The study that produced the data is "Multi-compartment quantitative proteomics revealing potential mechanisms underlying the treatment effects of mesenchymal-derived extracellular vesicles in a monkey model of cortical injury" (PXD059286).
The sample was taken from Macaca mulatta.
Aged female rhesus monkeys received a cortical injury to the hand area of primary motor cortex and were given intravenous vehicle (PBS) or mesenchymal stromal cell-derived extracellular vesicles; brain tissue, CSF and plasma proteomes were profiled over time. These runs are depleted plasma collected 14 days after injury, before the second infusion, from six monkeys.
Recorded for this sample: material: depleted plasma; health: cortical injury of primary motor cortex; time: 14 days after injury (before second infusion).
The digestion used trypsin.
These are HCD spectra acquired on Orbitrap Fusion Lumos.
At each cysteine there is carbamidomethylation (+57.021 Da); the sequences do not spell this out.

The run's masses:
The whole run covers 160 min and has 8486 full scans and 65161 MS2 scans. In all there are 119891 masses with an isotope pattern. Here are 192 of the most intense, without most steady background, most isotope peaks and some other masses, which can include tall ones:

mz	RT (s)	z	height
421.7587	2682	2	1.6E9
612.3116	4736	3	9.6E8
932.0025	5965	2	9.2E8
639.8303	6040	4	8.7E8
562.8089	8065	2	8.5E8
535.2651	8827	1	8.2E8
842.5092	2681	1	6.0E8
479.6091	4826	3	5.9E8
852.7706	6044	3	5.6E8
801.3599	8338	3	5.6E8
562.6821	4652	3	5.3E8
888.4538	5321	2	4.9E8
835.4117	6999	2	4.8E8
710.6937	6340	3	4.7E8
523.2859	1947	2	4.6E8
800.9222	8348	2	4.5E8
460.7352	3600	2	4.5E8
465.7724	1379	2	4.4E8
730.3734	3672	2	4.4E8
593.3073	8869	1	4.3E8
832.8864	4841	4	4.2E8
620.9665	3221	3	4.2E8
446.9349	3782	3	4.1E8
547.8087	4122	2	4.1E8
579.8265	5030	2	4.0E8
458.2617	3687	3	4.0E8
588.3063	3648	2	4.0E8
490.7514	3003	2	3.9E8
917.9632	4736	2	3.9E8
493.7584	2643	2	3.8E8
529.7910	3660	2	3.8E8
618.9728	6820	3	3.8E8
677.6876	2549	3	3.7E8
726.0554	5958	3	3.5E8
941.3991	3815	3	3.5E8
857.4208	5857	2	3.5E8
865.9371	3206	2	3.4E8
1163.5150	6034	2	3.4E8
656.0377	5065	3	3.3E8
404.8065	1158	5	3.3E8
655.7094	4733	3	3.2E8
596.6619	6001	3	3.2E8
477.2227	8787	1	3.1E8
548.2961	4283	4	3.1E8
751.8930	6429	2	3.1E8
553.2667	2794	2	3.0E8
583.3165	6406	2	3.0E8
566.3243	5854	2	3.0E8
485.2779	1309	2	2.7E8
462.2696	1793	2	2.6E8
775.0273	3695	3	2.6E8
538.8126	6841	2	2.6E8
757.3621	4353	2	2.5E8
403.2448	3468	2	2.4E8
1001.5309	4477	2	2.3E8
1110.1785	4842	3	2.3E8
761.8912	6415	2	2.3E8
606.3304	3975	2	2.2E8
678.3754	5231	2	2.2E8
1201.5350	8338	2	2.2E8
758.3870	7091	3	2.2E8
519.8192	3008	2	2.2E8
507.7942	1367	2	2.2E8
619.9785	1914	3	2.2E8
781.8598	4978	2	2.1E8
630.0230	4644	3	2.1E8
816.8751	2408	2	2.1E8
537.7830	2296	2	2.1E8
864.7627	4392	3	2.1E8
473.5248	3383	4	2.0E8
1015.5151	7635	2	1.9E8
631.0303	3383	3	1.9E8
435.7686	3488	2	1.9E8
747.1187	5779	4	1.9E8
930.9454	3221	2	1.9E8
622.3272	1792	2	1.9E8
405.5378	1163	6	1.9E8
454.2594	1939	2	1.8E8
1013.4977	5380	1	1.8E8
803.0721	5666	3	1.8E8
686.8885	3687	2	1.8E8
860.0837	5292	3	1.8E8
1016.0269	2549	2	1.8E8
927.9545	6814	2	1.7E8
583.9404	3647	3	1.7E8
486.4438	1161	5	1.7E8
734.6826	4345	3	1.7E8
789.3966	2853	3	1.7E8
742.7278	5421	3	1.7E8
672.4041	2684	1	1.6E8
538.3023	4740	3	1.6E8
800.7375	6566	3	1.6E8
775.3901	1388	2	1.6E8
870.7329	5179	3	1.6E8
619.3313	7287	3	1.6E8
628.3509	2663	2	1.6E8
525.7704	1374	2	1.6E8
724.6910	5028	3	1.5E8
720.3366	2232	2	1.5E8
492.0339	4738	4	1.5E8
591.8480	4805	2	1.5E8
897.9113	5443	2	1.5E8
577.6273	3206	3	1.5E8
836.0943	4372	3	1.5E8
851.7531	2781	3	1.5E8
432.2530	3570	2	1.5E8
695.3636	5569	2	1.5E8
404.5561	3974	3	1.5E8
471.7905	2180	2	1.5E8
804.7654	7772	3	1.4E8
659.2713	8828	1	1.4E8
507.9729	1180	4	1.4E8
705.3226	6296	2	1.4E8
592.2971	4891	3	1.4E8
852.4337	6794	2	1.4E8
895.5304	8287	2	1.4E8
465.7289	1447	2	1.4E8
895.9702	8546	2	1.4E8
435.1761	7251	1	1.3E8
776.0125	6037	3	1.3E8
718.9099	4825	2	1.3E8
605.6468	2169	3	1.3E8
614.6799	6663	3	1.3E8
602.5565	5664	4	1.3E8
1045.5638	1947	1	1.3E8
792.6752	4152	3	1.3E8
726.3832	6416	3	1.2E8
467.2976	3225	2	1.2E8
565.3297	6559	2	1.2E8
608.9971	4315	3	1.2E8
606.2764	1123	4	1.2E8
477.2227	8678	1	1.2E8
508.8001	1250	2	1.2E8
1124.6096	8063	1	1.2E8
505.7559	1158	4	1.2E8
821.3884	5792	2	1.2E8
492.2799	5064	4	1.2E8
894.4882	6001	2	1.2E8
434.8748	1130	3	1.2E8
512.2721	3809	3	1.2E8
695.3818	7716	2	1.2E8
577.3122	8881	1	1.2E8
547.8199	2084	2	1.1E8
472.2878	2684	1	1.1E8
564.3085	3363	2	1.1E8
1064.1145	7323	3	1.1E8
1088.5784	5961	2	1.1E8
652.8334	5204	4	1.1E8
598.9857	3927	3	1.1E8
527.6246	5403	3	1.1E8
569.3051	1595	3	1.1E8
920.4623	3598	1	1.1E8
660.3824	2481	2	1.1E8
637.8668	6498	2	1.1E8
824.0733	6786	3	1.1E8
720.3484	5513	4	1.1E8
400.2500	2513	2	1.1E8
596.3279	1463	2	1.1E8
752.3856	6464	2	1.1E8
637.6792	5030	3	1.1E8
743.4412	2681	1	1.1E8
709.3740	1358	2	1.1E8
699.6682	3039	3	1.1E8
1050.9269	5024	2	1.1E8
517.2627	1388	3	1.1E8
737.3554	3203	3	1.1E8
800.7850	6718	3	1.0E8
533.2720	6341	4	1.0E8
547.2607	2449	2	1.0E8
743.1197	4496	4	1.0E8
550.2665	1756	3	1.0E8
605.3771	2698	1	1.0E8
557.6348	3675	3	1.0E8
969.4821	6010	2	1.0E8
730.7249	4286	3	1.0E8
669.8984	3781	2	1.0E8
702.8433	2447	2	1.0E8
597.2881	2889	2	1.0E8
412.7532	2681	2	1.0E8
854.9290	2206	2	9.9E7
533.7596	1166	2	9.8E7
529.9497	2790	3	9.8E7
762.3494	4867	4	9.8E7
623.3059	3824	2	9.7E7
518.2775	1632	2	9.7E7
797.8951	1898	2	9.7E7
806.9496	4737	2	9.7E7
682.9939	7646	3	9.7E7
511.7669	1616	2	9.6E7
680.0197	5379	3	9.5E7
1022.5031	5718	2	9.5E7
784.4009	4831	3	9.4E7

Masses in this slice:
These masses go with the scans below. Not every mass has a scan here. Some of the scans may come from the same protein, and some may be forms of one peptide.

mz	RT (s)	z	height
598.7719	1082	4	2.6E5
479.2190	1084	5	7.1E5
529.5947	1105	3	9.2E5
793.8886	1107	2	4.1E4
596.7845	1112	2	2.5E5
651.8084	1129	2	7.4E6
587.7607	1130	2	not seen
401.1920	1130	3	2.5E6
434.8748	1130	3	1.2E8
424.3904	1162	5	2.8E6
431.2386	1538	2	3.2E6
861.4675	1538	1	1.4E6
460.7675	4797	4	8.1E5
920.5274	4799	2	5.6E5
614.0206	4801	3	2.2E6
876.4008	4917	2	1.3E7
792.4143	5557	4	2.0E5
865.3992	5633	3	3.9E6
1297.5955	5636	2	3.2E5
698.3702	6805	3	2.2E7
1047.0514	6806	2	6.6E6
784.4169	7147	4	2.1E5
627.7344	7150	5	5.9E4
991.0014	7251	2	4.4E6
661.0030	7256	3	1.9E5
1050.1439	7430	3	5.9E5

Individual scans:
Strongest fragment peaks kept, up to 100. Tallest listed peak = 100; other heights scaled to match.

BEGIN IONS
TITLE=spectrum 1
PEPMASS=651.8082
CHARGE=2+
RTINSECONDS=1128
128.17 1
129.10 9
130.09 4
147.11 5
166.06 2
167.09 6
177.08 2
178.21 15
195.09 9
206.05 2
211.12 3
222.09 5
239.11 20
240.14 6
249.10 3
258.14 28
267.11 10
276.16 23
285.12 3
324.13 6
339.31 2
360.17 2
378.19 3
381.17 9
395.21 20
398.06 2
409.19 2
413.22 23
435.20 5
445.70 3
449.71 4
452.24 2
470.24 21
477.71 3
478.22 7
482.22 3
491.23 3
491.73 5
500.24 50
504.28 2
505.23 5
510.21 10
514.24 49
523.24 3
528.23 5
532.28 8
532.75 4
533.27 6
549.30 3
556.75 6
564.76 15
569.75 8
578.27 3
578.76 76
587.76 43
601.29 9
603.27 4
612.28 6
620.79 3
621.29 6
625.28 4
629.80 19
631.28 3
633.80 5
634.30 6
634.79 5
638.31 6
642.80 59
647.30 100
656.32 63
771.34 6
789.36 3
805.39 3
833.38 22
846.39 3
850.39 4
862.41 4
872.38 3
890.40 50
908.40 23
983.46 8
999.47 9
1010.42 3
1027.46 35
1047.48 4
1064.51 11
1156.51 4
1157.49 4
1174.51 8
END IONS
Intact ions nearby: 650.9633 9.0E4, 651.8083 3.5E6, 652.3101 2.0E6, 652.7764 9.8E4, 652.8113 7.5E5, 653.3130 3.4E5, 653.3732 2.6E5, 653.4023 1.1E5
Likeliest peptide: THRHDWGHEK - 99%
Source protein: Cystatin kininogen-type domain-containing protein (KNG1, G7MK69)
Ions assigned: 129.10 y1-H2O | 130.09 y1-NH3 | 147.11 y1 | 167.09 int. GH-CO | 195.09 int. GH | 211.12 a2 | 239.11 b2 | 249.10 int. HE-H2O | 258.14 y2-H2O | 267.11 int. HE | 276.16 y2 | 324.13 int. GHE | 381.17 int. WGH | 395.21 b3 | 409.19 int. RHD | 413.22 y3 | 445.70 b7++ | 470.24 y4 | 504.28 a4 | 505.23 b8-H2O++ | 510.21 int. WGHE | 514.24 b8++ | 532.28 b4 | 532.75 y8++ | 569.75 b9-H2O++ | 578.76 b9++ | 601.29 y9++ | 642.80 precursor-H2O++ | 647.30 b5 | 656.32 y5 | 771.34 y6 | 805.39 a6 | 833.38 b6 | 862.41 a7 | 890.40 b7 | 908.40 y7 | 999.47 a8 | 1027.46 b8 | 1047.48 y8-NH3 | 1064.51 y8 | 1156.51 b9

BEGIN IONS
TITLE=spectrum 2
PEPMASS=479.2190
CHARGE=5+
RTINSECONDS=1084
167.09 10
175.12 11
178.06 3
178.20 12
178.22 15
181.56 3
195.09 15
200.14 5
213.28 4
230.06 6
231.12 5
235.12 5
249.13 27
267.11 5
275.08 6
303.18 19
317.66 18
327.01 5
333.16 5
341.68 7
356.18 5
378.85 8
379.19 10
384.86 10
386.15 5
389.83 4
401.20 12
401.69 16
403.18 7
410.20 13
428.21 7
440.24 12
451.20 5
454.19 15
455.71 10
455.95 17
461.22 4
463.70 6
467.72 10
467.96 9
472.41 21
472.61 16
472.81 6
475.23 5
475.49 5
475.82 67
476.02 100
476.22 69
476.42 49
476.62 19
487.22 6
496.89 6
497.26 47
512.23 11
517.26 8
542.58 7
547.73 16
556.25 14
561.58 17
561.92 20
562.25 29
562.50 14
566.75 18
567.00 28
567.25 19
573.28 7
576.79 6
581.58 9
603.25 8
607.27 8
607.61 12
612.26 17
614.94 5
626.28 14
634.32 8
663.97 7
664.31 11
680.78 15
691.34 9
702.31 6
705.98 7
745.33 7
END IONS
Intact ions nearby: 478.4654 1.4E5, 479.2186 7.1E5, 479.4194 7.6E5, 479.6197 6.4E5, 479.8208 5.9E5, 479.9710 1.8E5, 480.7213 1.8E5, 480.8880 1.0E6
Likeliest peptide: KCNLGHGHKHECDQGHGHQR - 99%
Source protein: Cystatin kininogen-type domain-containing protein (KNG1, G7MK69)
Ions assigned: 175.12 y1 | 249.13 y4++ | 303.18 y2 | 317.66 y5++ | 386.15 b3-NH3 | 401.69 y7-NH3++ | 403.18 b3 | 410.20 y7++ | 440.24 y3 | 454.19 y11+++ | 467.72 y8++ | 475.82 precursor-NH3^5 | 476.02 precursor-NH3^5 13C | 476.22 precursor-NH3^5 13C2 | 476.42 precursor-NH3^5 13C3 | 496.89 y12+++ | 497.26 y4 | 542.58 y13+++ | 547.73 y9++ | 556.25 b5-NH3 | 561.58 y14+++ | 561.92 y14+++ 13C | 562.25 y14+++ 13C2 | 573.28 b5 | 603.25 y10-H2O++ | 607.27 y15+++ | 607.61 y15+++ 13C | 612.26 y10++ | 626.28 y16+++ | 634.32 y5 | 663.97 y17+++ | 664.31 y17+++ 13C | 680.78 y11++ | 691.34 y6

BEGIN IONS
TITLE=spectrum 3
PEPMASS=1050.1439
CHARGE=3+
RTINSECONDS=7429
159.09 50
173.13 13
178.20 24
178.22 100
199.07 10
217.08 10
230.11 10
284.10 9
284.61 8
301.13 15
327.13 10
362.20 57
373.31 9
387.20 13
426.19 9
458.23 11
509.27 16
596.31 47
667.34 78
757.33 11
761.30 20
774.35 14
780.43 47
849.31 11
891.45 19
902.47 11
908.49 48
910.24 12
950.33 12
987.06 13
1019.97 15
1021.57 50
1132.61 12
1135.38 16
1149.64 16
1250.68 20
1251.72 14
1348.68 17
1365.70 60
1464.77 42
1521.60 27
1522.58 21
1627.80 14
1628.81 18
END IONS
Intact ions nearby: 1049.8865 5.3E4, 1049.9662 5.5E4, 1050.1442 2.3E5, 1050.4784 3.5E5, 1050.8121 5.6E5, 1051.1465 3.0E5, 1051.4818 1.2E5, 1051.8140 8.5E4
Likeliest peptide: SLWNGDTGECTDNAYVDTQLQIASFSQK - 99%
Source protein: Cystatin kininogen-type domain-containing protein (KNG1, G7MK69)
Ions assigned: 159.09 imm(W) | 173.13 a2 | 199.07 int. DT-H2O | 217.08 int. DT | 230.11 int. TQ | 301.13 int. WN | 362.20 y3 | 387.20 b3 | 509.27 y4 | 596.31 y5 | 667.34 y6 | 774.35 b7 | 780.43 y7 | 891.45 y8-NH3 | 908.49 y8 | 1021.57 y9 | 1132.61 y10-NH3 | 1149.64 y10 | 1250.68 y11 | 1348.68 y12-NH3 | 1365.70 y12 | 1464.77 y13 | 1521.60 b14

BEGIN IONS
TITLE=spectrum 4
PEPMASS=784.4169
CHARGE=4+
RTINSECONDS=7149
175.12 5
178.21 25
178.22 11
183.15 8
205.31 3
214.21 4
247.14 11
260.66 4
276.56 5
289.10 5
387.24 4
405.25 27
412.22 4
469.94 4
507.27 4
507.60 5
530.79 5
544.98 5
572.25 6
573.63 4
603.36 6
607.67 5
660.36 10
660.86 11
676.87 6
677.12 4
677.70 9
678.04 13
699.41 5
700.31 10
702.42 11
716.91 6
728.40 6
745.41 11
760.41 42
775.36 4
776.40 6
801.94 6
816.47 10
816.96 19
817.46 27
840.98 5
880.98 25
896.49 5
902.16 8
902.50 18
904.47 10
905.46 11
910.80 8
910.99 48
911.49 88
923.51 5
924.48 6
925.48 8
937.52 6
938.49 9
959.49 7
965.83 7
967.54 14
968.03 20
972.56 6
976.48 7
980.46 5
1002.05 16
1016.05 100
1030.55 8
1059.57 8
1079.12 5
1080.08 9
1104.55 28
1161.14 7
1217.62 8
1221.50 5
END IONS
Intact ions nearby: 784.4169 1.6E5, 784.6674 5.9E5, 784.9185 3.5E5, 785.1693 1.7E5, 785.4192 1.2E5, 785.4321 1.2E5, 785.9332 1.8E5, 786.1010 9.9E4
Likeliest peptide: KIYPTVNCQPLGMISLMKRPPGFSPFR - 99%
Source protein: Cystatin kininogen-type domain-containing protein (KNG1, G7MK69)
Ions assigned: 175.12 y1 | 289.10 int. CQ | 387.24 b3-H2O | 405.25 b3 | 412.22 int. PTVN | 507.27 y13+++ | 507.60 y13+++ 13C | 530.79 y9++ | 544.98 y14+++ | 572.25 int. PTVNC | 603.36 b5 | 607.67 y16+++ | 660.36 y11++ | 660.86 y11++ 13C | 677.70 y18+++ | 678.04 y18+++ 13C | 700.31 int. PTVNCQ | 702.42 b6 | 716.91 y12++ | 760.41 y13++ | 816.47 b7 | 816.96 y14++ | 817.46 y14++ 13C | 904.47 y8 | 910.80 y24+++ | 910.99 y16++ | 911.49 y16++ 13C | 938.49 b25+++ | 967.54 y17++ | 968.03 y17++ 13C | 976.48 b8 | 1016.05 y18++ | 1080.08 y19++ | 1104.55 b9

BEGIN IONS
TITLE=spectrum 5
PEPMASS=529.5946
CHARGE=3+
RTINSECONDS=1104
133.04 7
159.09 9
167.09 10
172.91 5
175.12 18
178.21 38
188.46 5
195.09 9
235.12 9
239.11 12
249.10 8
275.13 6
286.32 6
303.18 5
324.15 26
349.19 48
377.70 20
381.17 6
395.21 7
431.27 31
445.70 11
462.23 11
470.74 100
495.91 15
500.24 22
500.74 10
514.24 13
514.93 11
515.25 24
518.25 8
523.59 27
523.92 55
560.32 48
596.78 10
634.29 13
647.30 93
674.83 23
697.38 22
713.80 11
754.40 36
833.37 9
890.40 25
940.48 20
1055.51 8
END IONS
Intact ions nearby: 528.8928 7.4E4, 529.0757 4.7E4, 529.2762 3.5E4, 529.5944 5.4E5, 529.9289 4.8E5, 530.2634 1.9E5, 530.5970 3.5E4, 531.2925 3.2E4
Compared with scan 1, the neutral mass is about 284.16 Da heavier. Shared peaks include scan 1's b2, b3, b5, b6, b7, b7++ and b8++. Shifted by that mass: that scan's y1 to 431.27 (y3 here), y2 to 560.32 (y4 here), y3 to 697.38 (y5 here), y4 to 754.40 (y6 here), y5 to 940.48 (y7 here).
Likeliest peptide: THRHDWGHEKQR - 99%
Source protein: Cystatin kininogen-type domain-containing protein (KNG1, G7MK69)
Ions assigned: 159.09 imm(W) | 167.09 int. GH-CO | 175.12 y1 | 195.09 int. GH | 239.11 b2 | 303.18 y2 | 324.15 b5++ | 349.19 y5++ | 377.70 y6++ | 381.17 int. WGH | 395.21 b3 | 431.27 y3 | 445.70 b7++ | 462.23 y7-NH3++ | 470.74 y7++ | 495.91 y11+++ | 514.24 b8++ | 515.25 b4-NH3 | 523.59 precursor-H2O+++ | 523.92 precursor-NH3+++ | 560.32 y4 | 596.78 y9++ | 634.29 b10-NH3++ | 647.30 b5 | 674.83 y10++ | 697.38 y5 | 754.40 y6 | 833.37 b6 | 890.40 b7 | 940.48 y7 | 1055.51 y8

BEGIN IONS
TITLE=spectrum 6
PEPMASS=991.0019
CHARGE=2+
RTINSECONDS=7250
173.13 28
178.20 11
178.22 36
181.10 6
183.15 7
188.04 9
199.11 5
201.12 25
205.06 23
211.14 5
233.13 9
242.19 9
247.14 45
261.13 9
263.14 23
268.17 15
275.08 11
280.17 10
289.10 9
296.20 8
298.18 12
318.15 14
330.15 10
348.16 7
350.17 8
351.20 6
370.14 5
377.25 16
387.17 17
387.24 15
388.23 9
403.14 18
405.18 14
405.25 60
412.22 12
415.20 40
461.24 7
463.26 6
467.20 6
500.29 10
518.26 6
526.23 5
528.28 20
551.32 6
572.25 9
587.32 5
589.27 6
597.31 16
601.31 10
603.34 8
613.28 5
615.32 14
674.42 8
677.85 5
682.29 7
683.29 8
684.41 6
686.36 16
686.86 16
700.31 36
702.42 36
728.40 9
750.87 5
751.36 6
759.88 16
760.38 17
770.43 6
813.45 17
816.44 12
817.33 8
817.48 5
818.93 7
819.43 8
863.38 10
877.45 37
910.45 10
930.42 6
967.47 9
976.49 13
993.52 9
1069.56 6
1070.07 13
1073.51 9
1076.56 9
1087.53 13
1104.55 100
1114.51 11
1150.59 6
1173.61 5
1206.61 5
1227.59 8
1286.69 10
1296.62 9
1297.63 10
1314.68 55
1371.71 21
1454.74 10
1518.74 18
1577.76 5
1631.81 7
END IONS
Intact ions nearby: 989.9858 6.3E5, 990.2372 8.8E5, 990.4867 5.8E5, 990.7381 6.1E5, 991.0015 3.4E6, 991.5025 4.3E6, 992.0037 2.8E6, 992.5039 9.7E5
Against scan 4, this peptide measures about 1153.65 Da lighter. The peaks in common include that scan's b3, b5, b6, b8 and b9.
Likeliest peptide: KIYPTVNCQPLGM[+15.9949]ISLM - 99%
Source protein: Cystatin kininogen-type domain-containing protein (KNG1, G7MK69)
Ions assigned: 242.19 b2 | 263.14 y2 | 268.17 int. PLG | 280.17 int. PTV-H2O | 298.18 int. PTV | 318.15 int. LGM[+15.9949] | 330.15 int. M[+15.9949]IS-H2O | 348.16 int. M[+15.9949]IS | 350.17 y3 | 377.25 a3 | 387.24 b3-H2O | 403.14 int. NCQ | 405.18 int. GM[+15.9949]IS | 405.25 b3 | 412.22 int. PTVN | 415.20 int. PLGM[+15.9949] | 461.24 int. YPTV | 463.26 y4 | 528.28 int. PLGM[+15.9949]I | 572.25 int. PTVNC | 601.31 b10++ | 603.34 b5 | 615.32 int. PLGM[+15.9949]IS | 674.42 a6 | 684.41 b6-H2O | 686.36 b12++ | 686.86 b12++ 13C | 700.31 int. PTVNCQ | 702.42 b6 | 750.87 b13-H2O++ | 751.36 b13-NH3++ | 759.88 b13++ | 760.38 b13++ 13C | 813.45 y8-CH4SO | 877.45 y8 | 976.49 b8 | 1087.53 b9-NH3 | 1104.55 b9 | 1286.69 a11 | 1314.68 b11 | 1371.71 b12 | 1454.74 b13-CH4SO | 1518.74 b13

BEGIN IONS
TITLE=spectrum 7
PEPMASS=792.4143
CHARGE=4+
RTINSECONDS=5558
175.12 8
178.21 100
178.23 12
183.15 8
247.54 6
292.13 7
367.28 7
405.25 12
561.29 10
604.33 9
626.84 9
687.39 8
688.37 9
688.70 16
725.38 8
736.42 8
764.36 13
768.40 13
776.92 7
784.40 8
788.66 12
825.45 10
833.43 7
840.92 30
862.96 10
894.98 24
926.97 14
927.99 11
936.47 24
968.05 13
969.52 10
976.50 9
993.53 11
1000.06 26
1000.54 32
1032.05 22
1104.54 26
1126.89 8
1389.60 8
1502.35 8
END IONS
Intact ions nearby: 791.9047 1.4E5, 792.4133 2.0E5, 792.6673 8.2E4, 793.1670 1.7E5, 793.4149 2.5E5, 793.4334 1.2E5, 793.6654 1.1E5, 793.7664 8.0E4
Relative to scan 4, the neutral mass is about 31.99 Da heavier. Recurring here: scan 4's b3, b9 and y1. Shifted by that mass, divided by the ion's charge: scan 4's y16++ to 926.97, y18++ to 1032.05, y18+++ to 688.37.
Likeliest peptide: KIYPTVNCQPLGM[+15.9949]ISLM[+15.9949]KRPPGFSPFR - 90%
Source protein: Cystatin kininogen-type domain-containing protein (KNG1, G7MK69)
Ions assigned: 175.12 y1 | 292.13 int. GFS | 405.25 b3 | 688.37 y18+++ | 688.70 y18+++ 13C | 768.40 y13++ | 784.40 y20+++ | 894.98 y16-CH4SO++ | 926.97 y16++ | 976.50 b8 | 1000.06 y18-CH4SO++ | 1032.05 y18++ | 1104.54 b9

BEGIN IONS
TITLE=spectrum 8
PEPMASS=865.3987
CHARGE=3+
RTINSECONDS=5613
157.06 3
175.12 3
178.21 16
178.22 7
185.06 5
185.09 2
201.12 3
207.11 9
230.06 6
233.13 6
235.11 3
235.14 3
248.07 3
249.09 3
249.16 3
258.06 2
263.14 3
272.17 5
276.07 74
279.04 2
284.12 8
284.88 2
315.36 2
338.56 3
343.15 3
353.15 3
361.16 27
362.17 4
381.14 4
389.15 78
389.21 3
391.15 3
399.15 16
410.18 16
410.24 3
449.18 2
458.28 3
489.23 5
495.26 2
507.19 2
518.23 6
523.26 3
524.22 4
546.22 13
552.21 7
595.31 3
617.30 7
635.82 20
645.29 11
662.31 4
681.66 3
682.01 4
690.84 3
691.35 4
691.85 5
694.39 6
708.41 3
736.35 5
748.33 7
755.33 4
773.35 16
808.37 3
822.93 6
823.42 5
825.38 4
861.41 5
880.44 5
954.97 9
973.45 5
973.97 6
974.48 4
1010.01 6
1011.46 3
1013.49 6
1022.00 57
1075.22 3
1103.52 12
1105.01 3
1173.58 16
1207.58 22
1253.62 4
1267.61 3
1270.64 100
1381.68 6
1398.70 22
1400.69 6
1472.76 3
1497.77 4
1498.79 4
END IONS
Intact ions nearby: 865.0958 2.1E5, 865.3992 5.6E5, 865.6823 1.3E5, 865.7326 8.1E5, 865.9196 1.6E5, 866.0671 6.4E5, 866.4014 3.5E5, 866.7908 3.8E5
Likeliest peptide: CDIYPGEDFVQPPSKICVGCPR - 99%
Source protein: Cystatin kininogen-type domain-containing protein (KNG1, G7MK69)
Ions assigned: 175.12 y1 | 185.09 int. PS | 248.07 a2 | 258.06 b2-H2O | 272.17 y2 | 276.07 b2 | 284.12 int. PGE | 361.16 a3 | 389.15 b3 | 399.15 int. PGED | 489.23 y4 | 495.26 y8++ | 524.22 a4 | 546.22 int. PGEDF | 552.21 b4 | 635.82 y11++ | 645.29 int. PGEDFV | 690.84 y12-H2O++ | 691.35 y12-NH3++ | 691.85 y12-NH3++ 13C | 748.33 y6 | 822.93 y14++ | 861.41 y7 | 880.44 y15++ | 1013.49 y18-NH3++ | 1022.00 y18++ | 1103.52 y19++ | 1173.58 y10 | 1253.62 y11-NH3 | 1270.64 y11 | 1381.68 y12-NH3 | 1398.70 y12 | 1497.77 y13

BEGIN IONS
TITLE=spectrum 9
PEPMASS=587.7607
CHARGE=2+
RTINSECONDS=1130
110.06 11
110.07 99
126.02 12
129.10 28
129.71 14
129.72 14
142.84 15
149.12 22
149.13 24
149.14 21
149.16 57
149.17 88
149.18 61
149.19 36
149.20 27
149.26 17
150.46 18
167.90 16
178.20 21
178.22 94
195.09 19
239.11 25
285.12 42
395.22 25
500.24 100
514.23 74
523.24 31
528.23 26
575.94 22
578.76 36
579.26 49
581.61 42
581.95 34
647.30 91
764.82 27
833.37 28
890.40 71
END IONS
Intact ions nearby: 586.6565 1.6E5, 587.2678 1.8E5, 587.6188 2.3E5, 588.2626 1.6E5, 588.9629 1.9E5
Compared with scan 1, this peptide measures about 128.10 Da lighter. The peaks in common include scan 1's b2, b3, b5, b6, b7 and b8++. Shifted by that mass: that scan's y3 to 285.12 (y2 here).
Likeliest peptide: THRHDWGHE - 99%
Source protein: Cystatin kininogen-type domain-containing protein (KNG1, G7MK69)
Ions assigned: 110.07 imm(H) | 239.11 b2 | 285.12 y2 | 395.22 b3 | 514.23 b8++ | 578.76 precursor-H2O++ | 647.30 b5 | 833.37 b6 | 890.40 b7

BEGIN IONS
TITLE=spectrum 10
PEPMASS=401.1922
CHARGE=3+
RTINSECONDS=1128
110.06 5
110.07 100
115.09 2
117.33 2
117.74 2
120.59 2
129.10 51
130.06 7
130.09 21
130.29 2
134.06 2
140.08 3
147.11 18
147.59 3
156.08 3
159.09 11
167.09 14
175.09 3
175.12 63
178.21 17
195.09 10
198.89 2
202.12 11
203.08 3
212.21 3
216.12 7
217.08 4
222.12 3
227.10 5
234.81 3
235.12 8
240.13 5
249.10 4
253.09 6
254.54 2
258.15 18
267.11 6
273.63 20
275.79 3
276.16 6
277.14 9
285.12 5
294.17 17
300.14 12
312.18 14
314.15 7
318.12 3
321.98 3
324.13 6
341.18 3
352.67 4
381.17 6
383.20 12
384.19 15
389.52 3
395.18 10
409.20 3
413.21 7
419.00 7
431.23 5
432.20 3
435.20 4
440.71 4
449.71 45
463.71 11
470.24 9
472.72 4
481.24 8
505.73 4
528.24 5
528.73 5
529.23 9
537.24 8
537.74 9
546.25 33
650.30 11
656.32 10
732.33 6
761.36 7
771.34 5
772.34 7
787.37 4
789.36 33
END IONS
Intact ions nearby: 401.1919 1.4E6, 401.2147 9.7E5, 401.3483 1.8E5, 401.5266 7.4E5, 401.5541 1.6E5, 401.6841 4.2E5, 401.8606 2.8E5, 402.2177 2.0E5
Against scan 1, the neutral mass is about 101.05 Da lighter. The two peak together, so the shorter may have broken off the longer in the ion source. Recurring here: scan 1's y1, y2, y3, y4, y5 and y6. Shifted by that mass: that scan's b3 to 294.17 (b2 here), b4 to 431.23 (b3 here), b5 to 546.25 (b4 here), b6 to 732.33 (b5 here), b7 to 789.36 (b6 here).
Likeliest peptide: HRHDWGHEK - 99%
Source protein: Cystatin kininogen-type domain-containing protein (KNG1, G7MK69)
Ions assigned: 110.07 imm(H) | 129.10 y1-H2O | 130.09 y1-NH3 | 147.11 y1 | 147.59 b2++ | 159.09 imm(W) | 167.09 int. GH-CO | 195.09 int. GH | 216.12 b3++ | 249.10 int. HE-H2O | 253.09 int. HD | 258.15 y2-H2O | 267.11 int. HE | 273.63 b4++ | 276.16 y2 | 277.14 b2-NH3 | 294.17 b2 | 324.13 int. GHE | 395.18 b6++ | 413.21 y3 | 431.23 b3 | 463.71 b7++ | 470.24 y4 | 528.24 b8++ | 528.73 b8++ 13C | 529.23 b4-NH3 | 546.25 b4 | 656.32 y5 | 732.33 b5 | 761.36 a6 | 771.34 y6 | 789.36 b6

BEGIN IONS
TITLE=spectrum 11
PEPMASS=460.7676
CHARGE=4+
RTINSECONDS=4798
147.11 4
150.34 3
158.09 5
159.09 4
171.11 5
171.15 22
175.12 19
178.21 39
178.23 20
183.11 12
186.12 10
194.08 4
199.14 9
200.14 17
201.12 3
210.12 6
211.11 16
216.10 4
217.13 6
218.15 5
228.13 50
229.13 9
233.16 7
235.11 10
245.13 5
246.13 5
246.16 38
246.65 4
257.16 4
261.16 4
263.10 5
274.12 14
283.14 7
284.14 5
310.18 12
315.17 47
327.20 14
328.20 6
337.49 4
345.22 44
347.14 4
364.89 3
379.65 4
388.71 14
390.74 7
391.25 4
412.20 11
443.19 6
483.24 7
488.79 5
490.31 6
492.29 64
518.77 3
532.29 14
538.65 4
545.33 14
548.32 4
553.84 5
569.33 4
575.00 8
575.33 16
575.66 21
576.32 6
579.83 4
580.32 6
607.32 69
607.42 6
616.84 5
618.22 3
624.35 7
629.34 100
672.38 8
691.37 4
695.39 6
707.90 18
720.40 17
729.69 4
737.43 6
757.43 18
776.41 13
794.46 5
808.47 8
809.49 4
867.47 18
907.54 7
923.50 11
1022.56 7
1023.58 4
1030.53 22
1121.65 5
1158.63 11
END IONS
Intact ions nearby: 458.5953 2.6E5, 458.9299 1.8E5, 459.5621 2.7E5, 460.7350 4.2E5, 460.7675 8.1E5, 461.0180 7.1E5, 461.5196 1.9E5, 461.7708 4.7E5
Likeliest peptide: VQVVAGKKYFIDFVAR - 99%
Source protein: Cystatin kininogen-type domain-containing protein (KNG1, G7MK69)
Ions assigned: 158.09 y1-NH3 | 171.11 int. VA | 171.15 int. VV-CO | 175.12 y1 | 186.12 int. GK | 199.14 int. VV | 200.14 a2 | 210.12 b2-H2O | 211.11 b2-NH3 | 228.13 b2 | 229.13 y2-NH3 | 233.16 int. FI-CO | 235.11 int. DF-CO | 246.16 y2 | 246.65 y4++ | 257.16 int. AGK | 261.16 int. FI | 263.10 int. DF | 310.18 b3-NH3 | 327.20 b3 | 328.20 y3-NH3 | 345.22 y3 | 492.29 y4 | 607.32 y5 | 672.38 y11++ | 707.90 y12++ | 720.40 y6 | 757.43 y13++ | 867.47 y7 | 1030.53 y8 | 1158.63 y9

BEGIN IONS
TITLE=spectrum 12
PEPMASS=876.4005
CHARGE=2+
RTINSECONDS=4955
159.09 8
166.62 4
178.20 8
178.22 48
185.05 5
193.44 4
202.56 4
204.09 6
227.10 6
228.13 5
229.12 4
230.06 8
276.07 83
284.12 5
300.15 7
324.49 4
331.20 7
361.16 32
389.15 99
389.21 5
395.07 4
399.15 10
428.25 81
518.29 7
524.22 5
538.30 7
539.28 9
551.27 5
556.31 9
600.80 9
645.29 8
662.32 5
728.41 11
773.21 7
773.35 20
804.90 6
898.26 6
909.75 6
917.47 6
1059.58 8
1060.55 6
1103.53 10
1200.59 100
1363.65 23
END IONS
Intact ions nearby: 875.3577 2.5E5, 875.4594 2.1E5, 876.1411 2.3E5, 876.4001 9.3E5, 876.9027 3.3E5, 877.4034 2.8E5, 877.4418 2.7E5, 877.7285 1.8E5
Against scan 8, this peptide measures about 842.39 Da lighter. The peaks in common include that scan's b2 and b3. Moved by the same mass, divided by the ion's charge: scan 8's y10 to 331.20 (y3 here), y11 to 428.25 (y4 here), y12 to 556.31 (y5 here), y18++ to 600.80 (y11++ here).
Likeliest peptide: CDIYPGEDFVQPPSK - 99%
Source protein: Cystatin kininogen-type domain-containing protein (KNG1, G7MK69)
Ions assigned: 228.13 int. VQ | 229.12 int. DI | 276.07 b2 | 284.12 int. PGE | 331.20 y3 | 361.16 a3 | 389.15 b3 | 399.15 int. PGED | 428.25 y4 | 538.30 y5-H2O | 539.28 y5-NH3 | 556.31 y5 | 600.80 y11++ | 645.29 int. PGEDFV | 917.47 y8 | 1103.53 y10 | 1200.59 y11 | 1363.65 y12

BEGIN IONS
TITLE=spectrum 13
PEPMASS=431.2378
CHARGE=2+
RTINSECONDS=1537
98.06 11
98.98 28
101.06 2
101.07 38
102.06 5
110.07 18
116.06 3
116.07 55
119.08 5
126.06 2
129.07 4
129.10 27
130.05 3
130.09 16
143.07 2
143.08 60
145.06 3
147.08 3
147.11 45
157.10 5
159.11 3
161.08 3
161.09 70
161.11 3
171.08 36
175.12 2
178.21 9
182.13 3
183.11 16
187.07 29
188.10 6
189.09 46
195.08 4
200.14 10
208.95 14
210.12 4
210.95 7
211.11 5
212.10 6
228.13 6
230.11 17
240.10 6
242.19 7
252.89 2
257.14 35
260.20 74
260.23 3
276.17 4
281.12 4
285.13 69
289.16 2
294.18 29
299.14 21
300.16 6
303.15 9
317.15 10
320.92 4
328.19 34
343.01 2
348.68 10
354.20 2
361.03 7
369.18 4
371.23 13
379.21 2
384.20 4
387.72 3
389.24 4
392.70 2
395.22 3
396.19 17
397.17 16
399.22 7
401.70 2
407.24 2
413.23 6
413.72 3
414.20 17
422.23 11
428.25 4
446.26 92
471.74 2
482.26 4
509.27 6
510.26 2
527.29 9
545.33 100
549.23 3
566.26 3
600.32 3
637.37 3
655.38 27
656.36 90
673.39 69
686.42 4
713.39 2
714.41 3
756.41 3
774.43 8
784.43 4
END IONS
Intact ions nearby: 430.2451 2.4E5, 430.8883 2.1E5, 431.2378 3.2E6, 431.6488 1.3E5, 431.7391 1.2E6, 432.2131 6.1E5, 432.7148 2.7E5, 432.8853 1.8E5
Likeliest peptide: STQVGEIK - 99%
Source protein: Cystatin kininogen-type domain-containing protein (KNG1, G7MK69)
Ions assigned: 101.07 imm(Q) | 102.06 imm(E) | 129.10 y1-H2O | 130.09 y1-NH3 | 147.11 y1 | 157.10 int. VG | 161.09 a2 | 171.08 b2-H2O | 187.07 int. GE | 189.09 b2 | 200.14 int. QV-CO | 212.10 int. TQ-H2O | 228.13 int. QV | 230.11 int. TQ | 242.19 y2-H2O | 260.20 y2 | 299.14 b3-H2O | 300.16 int. GEI | 317.15 b3 | 328.19 y6-H2O++ | 371.23 y3-H2O | 379.21 y7-NH3++ | 387.72 y7++ | 389.24 y3 | 399.22 int. VGEI | 414.20 int. QVGE | 422.23 precursor-H2O++ | 428.25 y4-H2O | 446.26 y4 | 545.33 y5 | 655.38 y6-H2O | 656.36 y6-NH3 | 673.39 y6 | 774.43 y7

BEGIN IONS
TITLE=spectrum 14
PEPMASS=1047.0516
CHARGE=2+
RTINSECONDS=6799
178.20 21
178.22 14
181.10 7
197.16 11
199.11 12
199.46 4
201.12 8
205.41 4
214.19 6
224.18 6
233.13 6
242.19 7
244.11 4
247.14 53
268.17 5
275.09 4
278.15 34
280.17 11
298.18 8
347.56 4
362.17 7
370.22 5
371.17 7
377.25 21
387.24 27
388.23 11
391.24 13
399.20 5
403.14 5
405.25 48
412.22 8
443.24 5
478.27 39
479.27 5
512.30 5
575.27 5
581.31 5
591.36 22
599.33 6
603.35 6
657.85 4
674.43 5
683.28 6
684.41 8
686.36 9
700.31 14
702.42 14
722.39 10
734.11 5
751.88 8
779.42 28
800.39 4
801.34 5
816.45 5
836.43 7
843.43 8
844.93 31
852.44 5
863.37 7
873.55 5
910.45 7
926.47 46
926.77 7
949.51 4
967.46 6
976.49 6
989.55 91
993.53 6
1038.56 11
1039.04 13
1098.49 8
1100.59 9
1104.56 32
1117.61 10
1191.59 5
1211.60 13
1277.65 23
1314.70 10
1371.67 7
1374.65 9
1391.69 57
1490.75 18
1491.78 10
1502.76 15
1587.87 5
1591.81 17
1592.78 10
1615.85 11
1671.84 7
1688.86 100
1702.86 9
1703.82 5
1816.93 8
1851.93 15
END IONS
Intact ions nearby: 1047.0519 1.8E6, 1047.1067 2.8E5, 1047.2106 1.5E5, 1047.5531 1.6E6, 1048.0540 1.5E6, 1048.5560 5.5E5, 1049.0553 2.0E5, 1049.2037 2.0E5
Against scan 4, this peptide measures about 1041.55 Da lighter. Recurring here: that scan's b3, b5, b6, b7, b8 and b9.
Likeliest peptide: KIYPTVNCQPLGMISLMK - 99%
Source protein: Cystatin kininogen-type domain-containing protein (KNG1, G7MK69)
Ions assigned: 181.10 int. PT-H2O | 199.11 int. PT | 201.12 int. TV | 214.19 a2 | 224.18 b2-H2O | 242.19 b2 | 268.17 int. PLG | 278.15 y2 | 280.17 int. PTV-H2O | 298.18 int. PTV | 377.25 a3 | 387.24 b3-H2O | 388.23 b3-NH3 | 391.24 y3 | 399.20 int. PLGM | 405.25 b3 | 412.22 int. PTVN | 478.27 y4 | 512.30 int. PLGMI | 591.36 y5 | 599.33 int. PLGMIS | 603.35 b5 | 657.85 b11++ | 674.43 a6 | 684.41 b6-H2O | 686.36 b12++ | 700.31 int. PTVNCQ | 702.42 b6 | 722.39 y6 | 751.88 b13++ | 779.42 y7 | 816.45 b7 | 836.43 y15-NH3++ | 843.43 b15-NH3++ | 844.93 y15++ | 926.47 y16++ | 976.49 b8 | 989.55 y9 | 1038.56 precursor-NH3++ | 1100.59 y10-NH3 | 1104.56 b9 | 1117.61 y10 | 1277.65 y11 | 1314.70 b11 | 1374.65 y12-NH3 | 1391.69 y12 | 1490.75 y13 | 1502.76 b13 | 1591.81 y14 | 1615.85 b14 | 1671.84 y15-NH3 | 1688.86 y15 | 1702.86 b15 | 1851.93 y16

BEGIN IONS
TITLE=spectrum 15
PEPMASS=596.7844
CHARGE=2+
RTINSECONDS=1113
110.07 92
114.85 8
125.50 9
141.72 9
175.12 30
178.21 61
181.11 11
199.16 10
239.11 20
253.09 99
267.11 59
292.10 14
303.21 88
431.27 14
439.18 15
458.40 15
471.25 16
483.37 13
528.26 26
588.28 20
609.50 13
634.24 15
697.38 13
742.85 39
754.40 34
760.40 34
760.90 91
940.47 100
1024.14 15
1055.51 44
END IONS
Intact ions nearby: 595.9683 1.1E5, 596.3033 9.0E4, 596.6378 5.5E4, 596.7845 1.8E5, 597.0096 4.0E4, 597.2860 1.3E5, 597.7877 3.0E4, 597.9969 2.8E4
Relative to scan 5, this peptide measures about 394.21 Da lighter. Shared peaks include scan 5's y1, y3, y5, y6, y7 and y8. Shifted by that mass: that scan's b5 to 253.09 (b2 here), b6 to 439.18 (b3 here).
Likeliest peptide: HDWGHEKQR - 99%
Source protein: Cystatin kininogen-type domain-containing protein (KNG1, G7MK69)
Ions assigned: 110.07 imm(H) | 175.12 y1 | 239.11 int. HE-CO | 253.09 b2 | 267.11 int. HE | 431.27 y3 | 439.18 b3 | 528.26 y8++ | 588.28 precursor-NH3++ | 697.38 y5 | 754.40 y6 | 940.47 y7 | 1055.51 y8

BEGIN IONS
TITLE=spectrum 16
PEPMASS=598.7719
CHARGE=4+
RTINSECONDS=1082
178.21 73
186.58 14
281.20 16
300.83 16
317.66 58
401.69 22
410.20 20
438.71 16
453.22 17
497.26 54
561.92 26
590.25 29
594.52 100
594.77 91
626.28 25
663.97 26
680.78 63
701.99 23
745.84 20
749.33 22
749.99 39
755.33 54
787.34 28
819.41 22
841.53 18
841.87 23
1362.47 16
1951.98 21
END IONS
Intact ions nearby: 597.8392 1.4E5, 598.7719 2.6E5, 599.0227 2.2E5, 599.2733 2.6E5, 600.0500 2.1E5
The same neutral mass as scan 2, in a different charge state and at about the same time. Recurring here: that scan's y4, y5++, y7++, y11++, y16+++ and y17+++.
Likeliest peptide: KCNLGHGHKHECDQGHGHQR - 90%
Source protein: Cystatin kininogen-type domain-containing protein (KNG1, G7MK69)
Ions assigned: 317.66 y5++ | 401.69 y7-NH3++ | 410.20 y7++ | 497.26 y4 | 594.52 precursor-NH3++++ | 594.77 precursor-NH3++++ 13C | 626.28 y16+++ | 663.97 y17+++ | 680.78 y11++ | 701.99 y18+++ | 755.33 y19+++ | 787.34 b13++ | 841.87 y14++

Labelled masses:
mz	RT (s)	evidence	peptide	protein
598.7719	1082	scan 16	KCNLGHGHKHECDQGHGHQR	KNG1
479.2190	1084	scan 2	KCNLGHGHKHECDQGHGHQR	KNG1
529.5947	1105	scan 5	THRHDWGHEKQR	KNG1
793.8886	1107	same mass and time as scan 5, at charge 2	THRHDWGHEKQR	KNG1
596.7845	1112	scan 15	HDWGHEKQR	KNG1
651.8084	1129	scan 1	THRHDWGHEK	KNG1
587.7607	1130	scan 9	THRHDWGHE	KNG1
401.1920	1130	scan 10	HRHDWGHEK	KNG1
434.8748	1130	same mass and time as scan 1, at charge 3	THRHDWGHEK	KNG1
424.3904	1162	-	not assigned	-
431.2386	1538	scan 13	STQVGEIK	KNG1
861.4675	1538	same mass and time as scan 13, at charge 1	STQVGEIK	KNG1
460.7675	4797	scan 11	VQVVAGKKYFIDFVAR	KNG1
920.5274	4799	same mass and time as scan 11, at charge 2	VQVVAGKKYFIDFVAR	KNG1
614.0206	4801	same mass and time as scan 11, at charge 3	VQVVAGKKYFIDFVAR	KNG1
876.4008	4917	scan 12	CDIYPGEDFVQPPSK	KNG1
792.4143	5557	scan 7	KIYPTVNCQPLGM[+15.9949]ISLM[+15.9949]KRPPGFSPFR	KNG1
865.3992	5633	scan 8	CDIYPGEDFVQPPSKICVGCPR	KNG1
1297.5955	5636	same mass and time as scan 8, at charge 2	CDIYPGEDFVQPPSKICVGCPR	KNG1
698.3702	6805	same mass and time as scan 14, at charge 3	KIYPTVNCQPLGMISLMK	KNG1
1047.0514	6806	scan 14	KIYPTVNCQPLGMISLMK	KNG1
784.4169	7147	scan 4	KIYPTVNCQPLGMISLMKRPPGFSPFR	KNG1
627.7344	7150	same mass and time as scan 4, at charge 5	KIYPTVNCQPLGMISLMKRPPGFSPFR	KNG1
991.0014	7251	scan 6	KIYPTVNCQPLGM[+15.9949]ISLM	KNG1
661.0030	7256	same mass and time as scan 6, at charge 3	KIYPTVNCQPLGM[+15.9949]ISLM	KNG1
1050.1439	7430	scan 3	SLWNGDTGECTDNAYVDTQLQIASFSQK	KNG1

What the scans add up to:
- Scans 1, 2, 3, 4, 5, 6, 7, 8, 9, 10, 11, 12, 13, 14, 15 and 16: 14 peptides of Cystatin kininogen-type domain-containing protein (KNG1, G7MK69). These scans cover residues 220-269, 309-324, 363-397 and 426-457 of its 644 residues.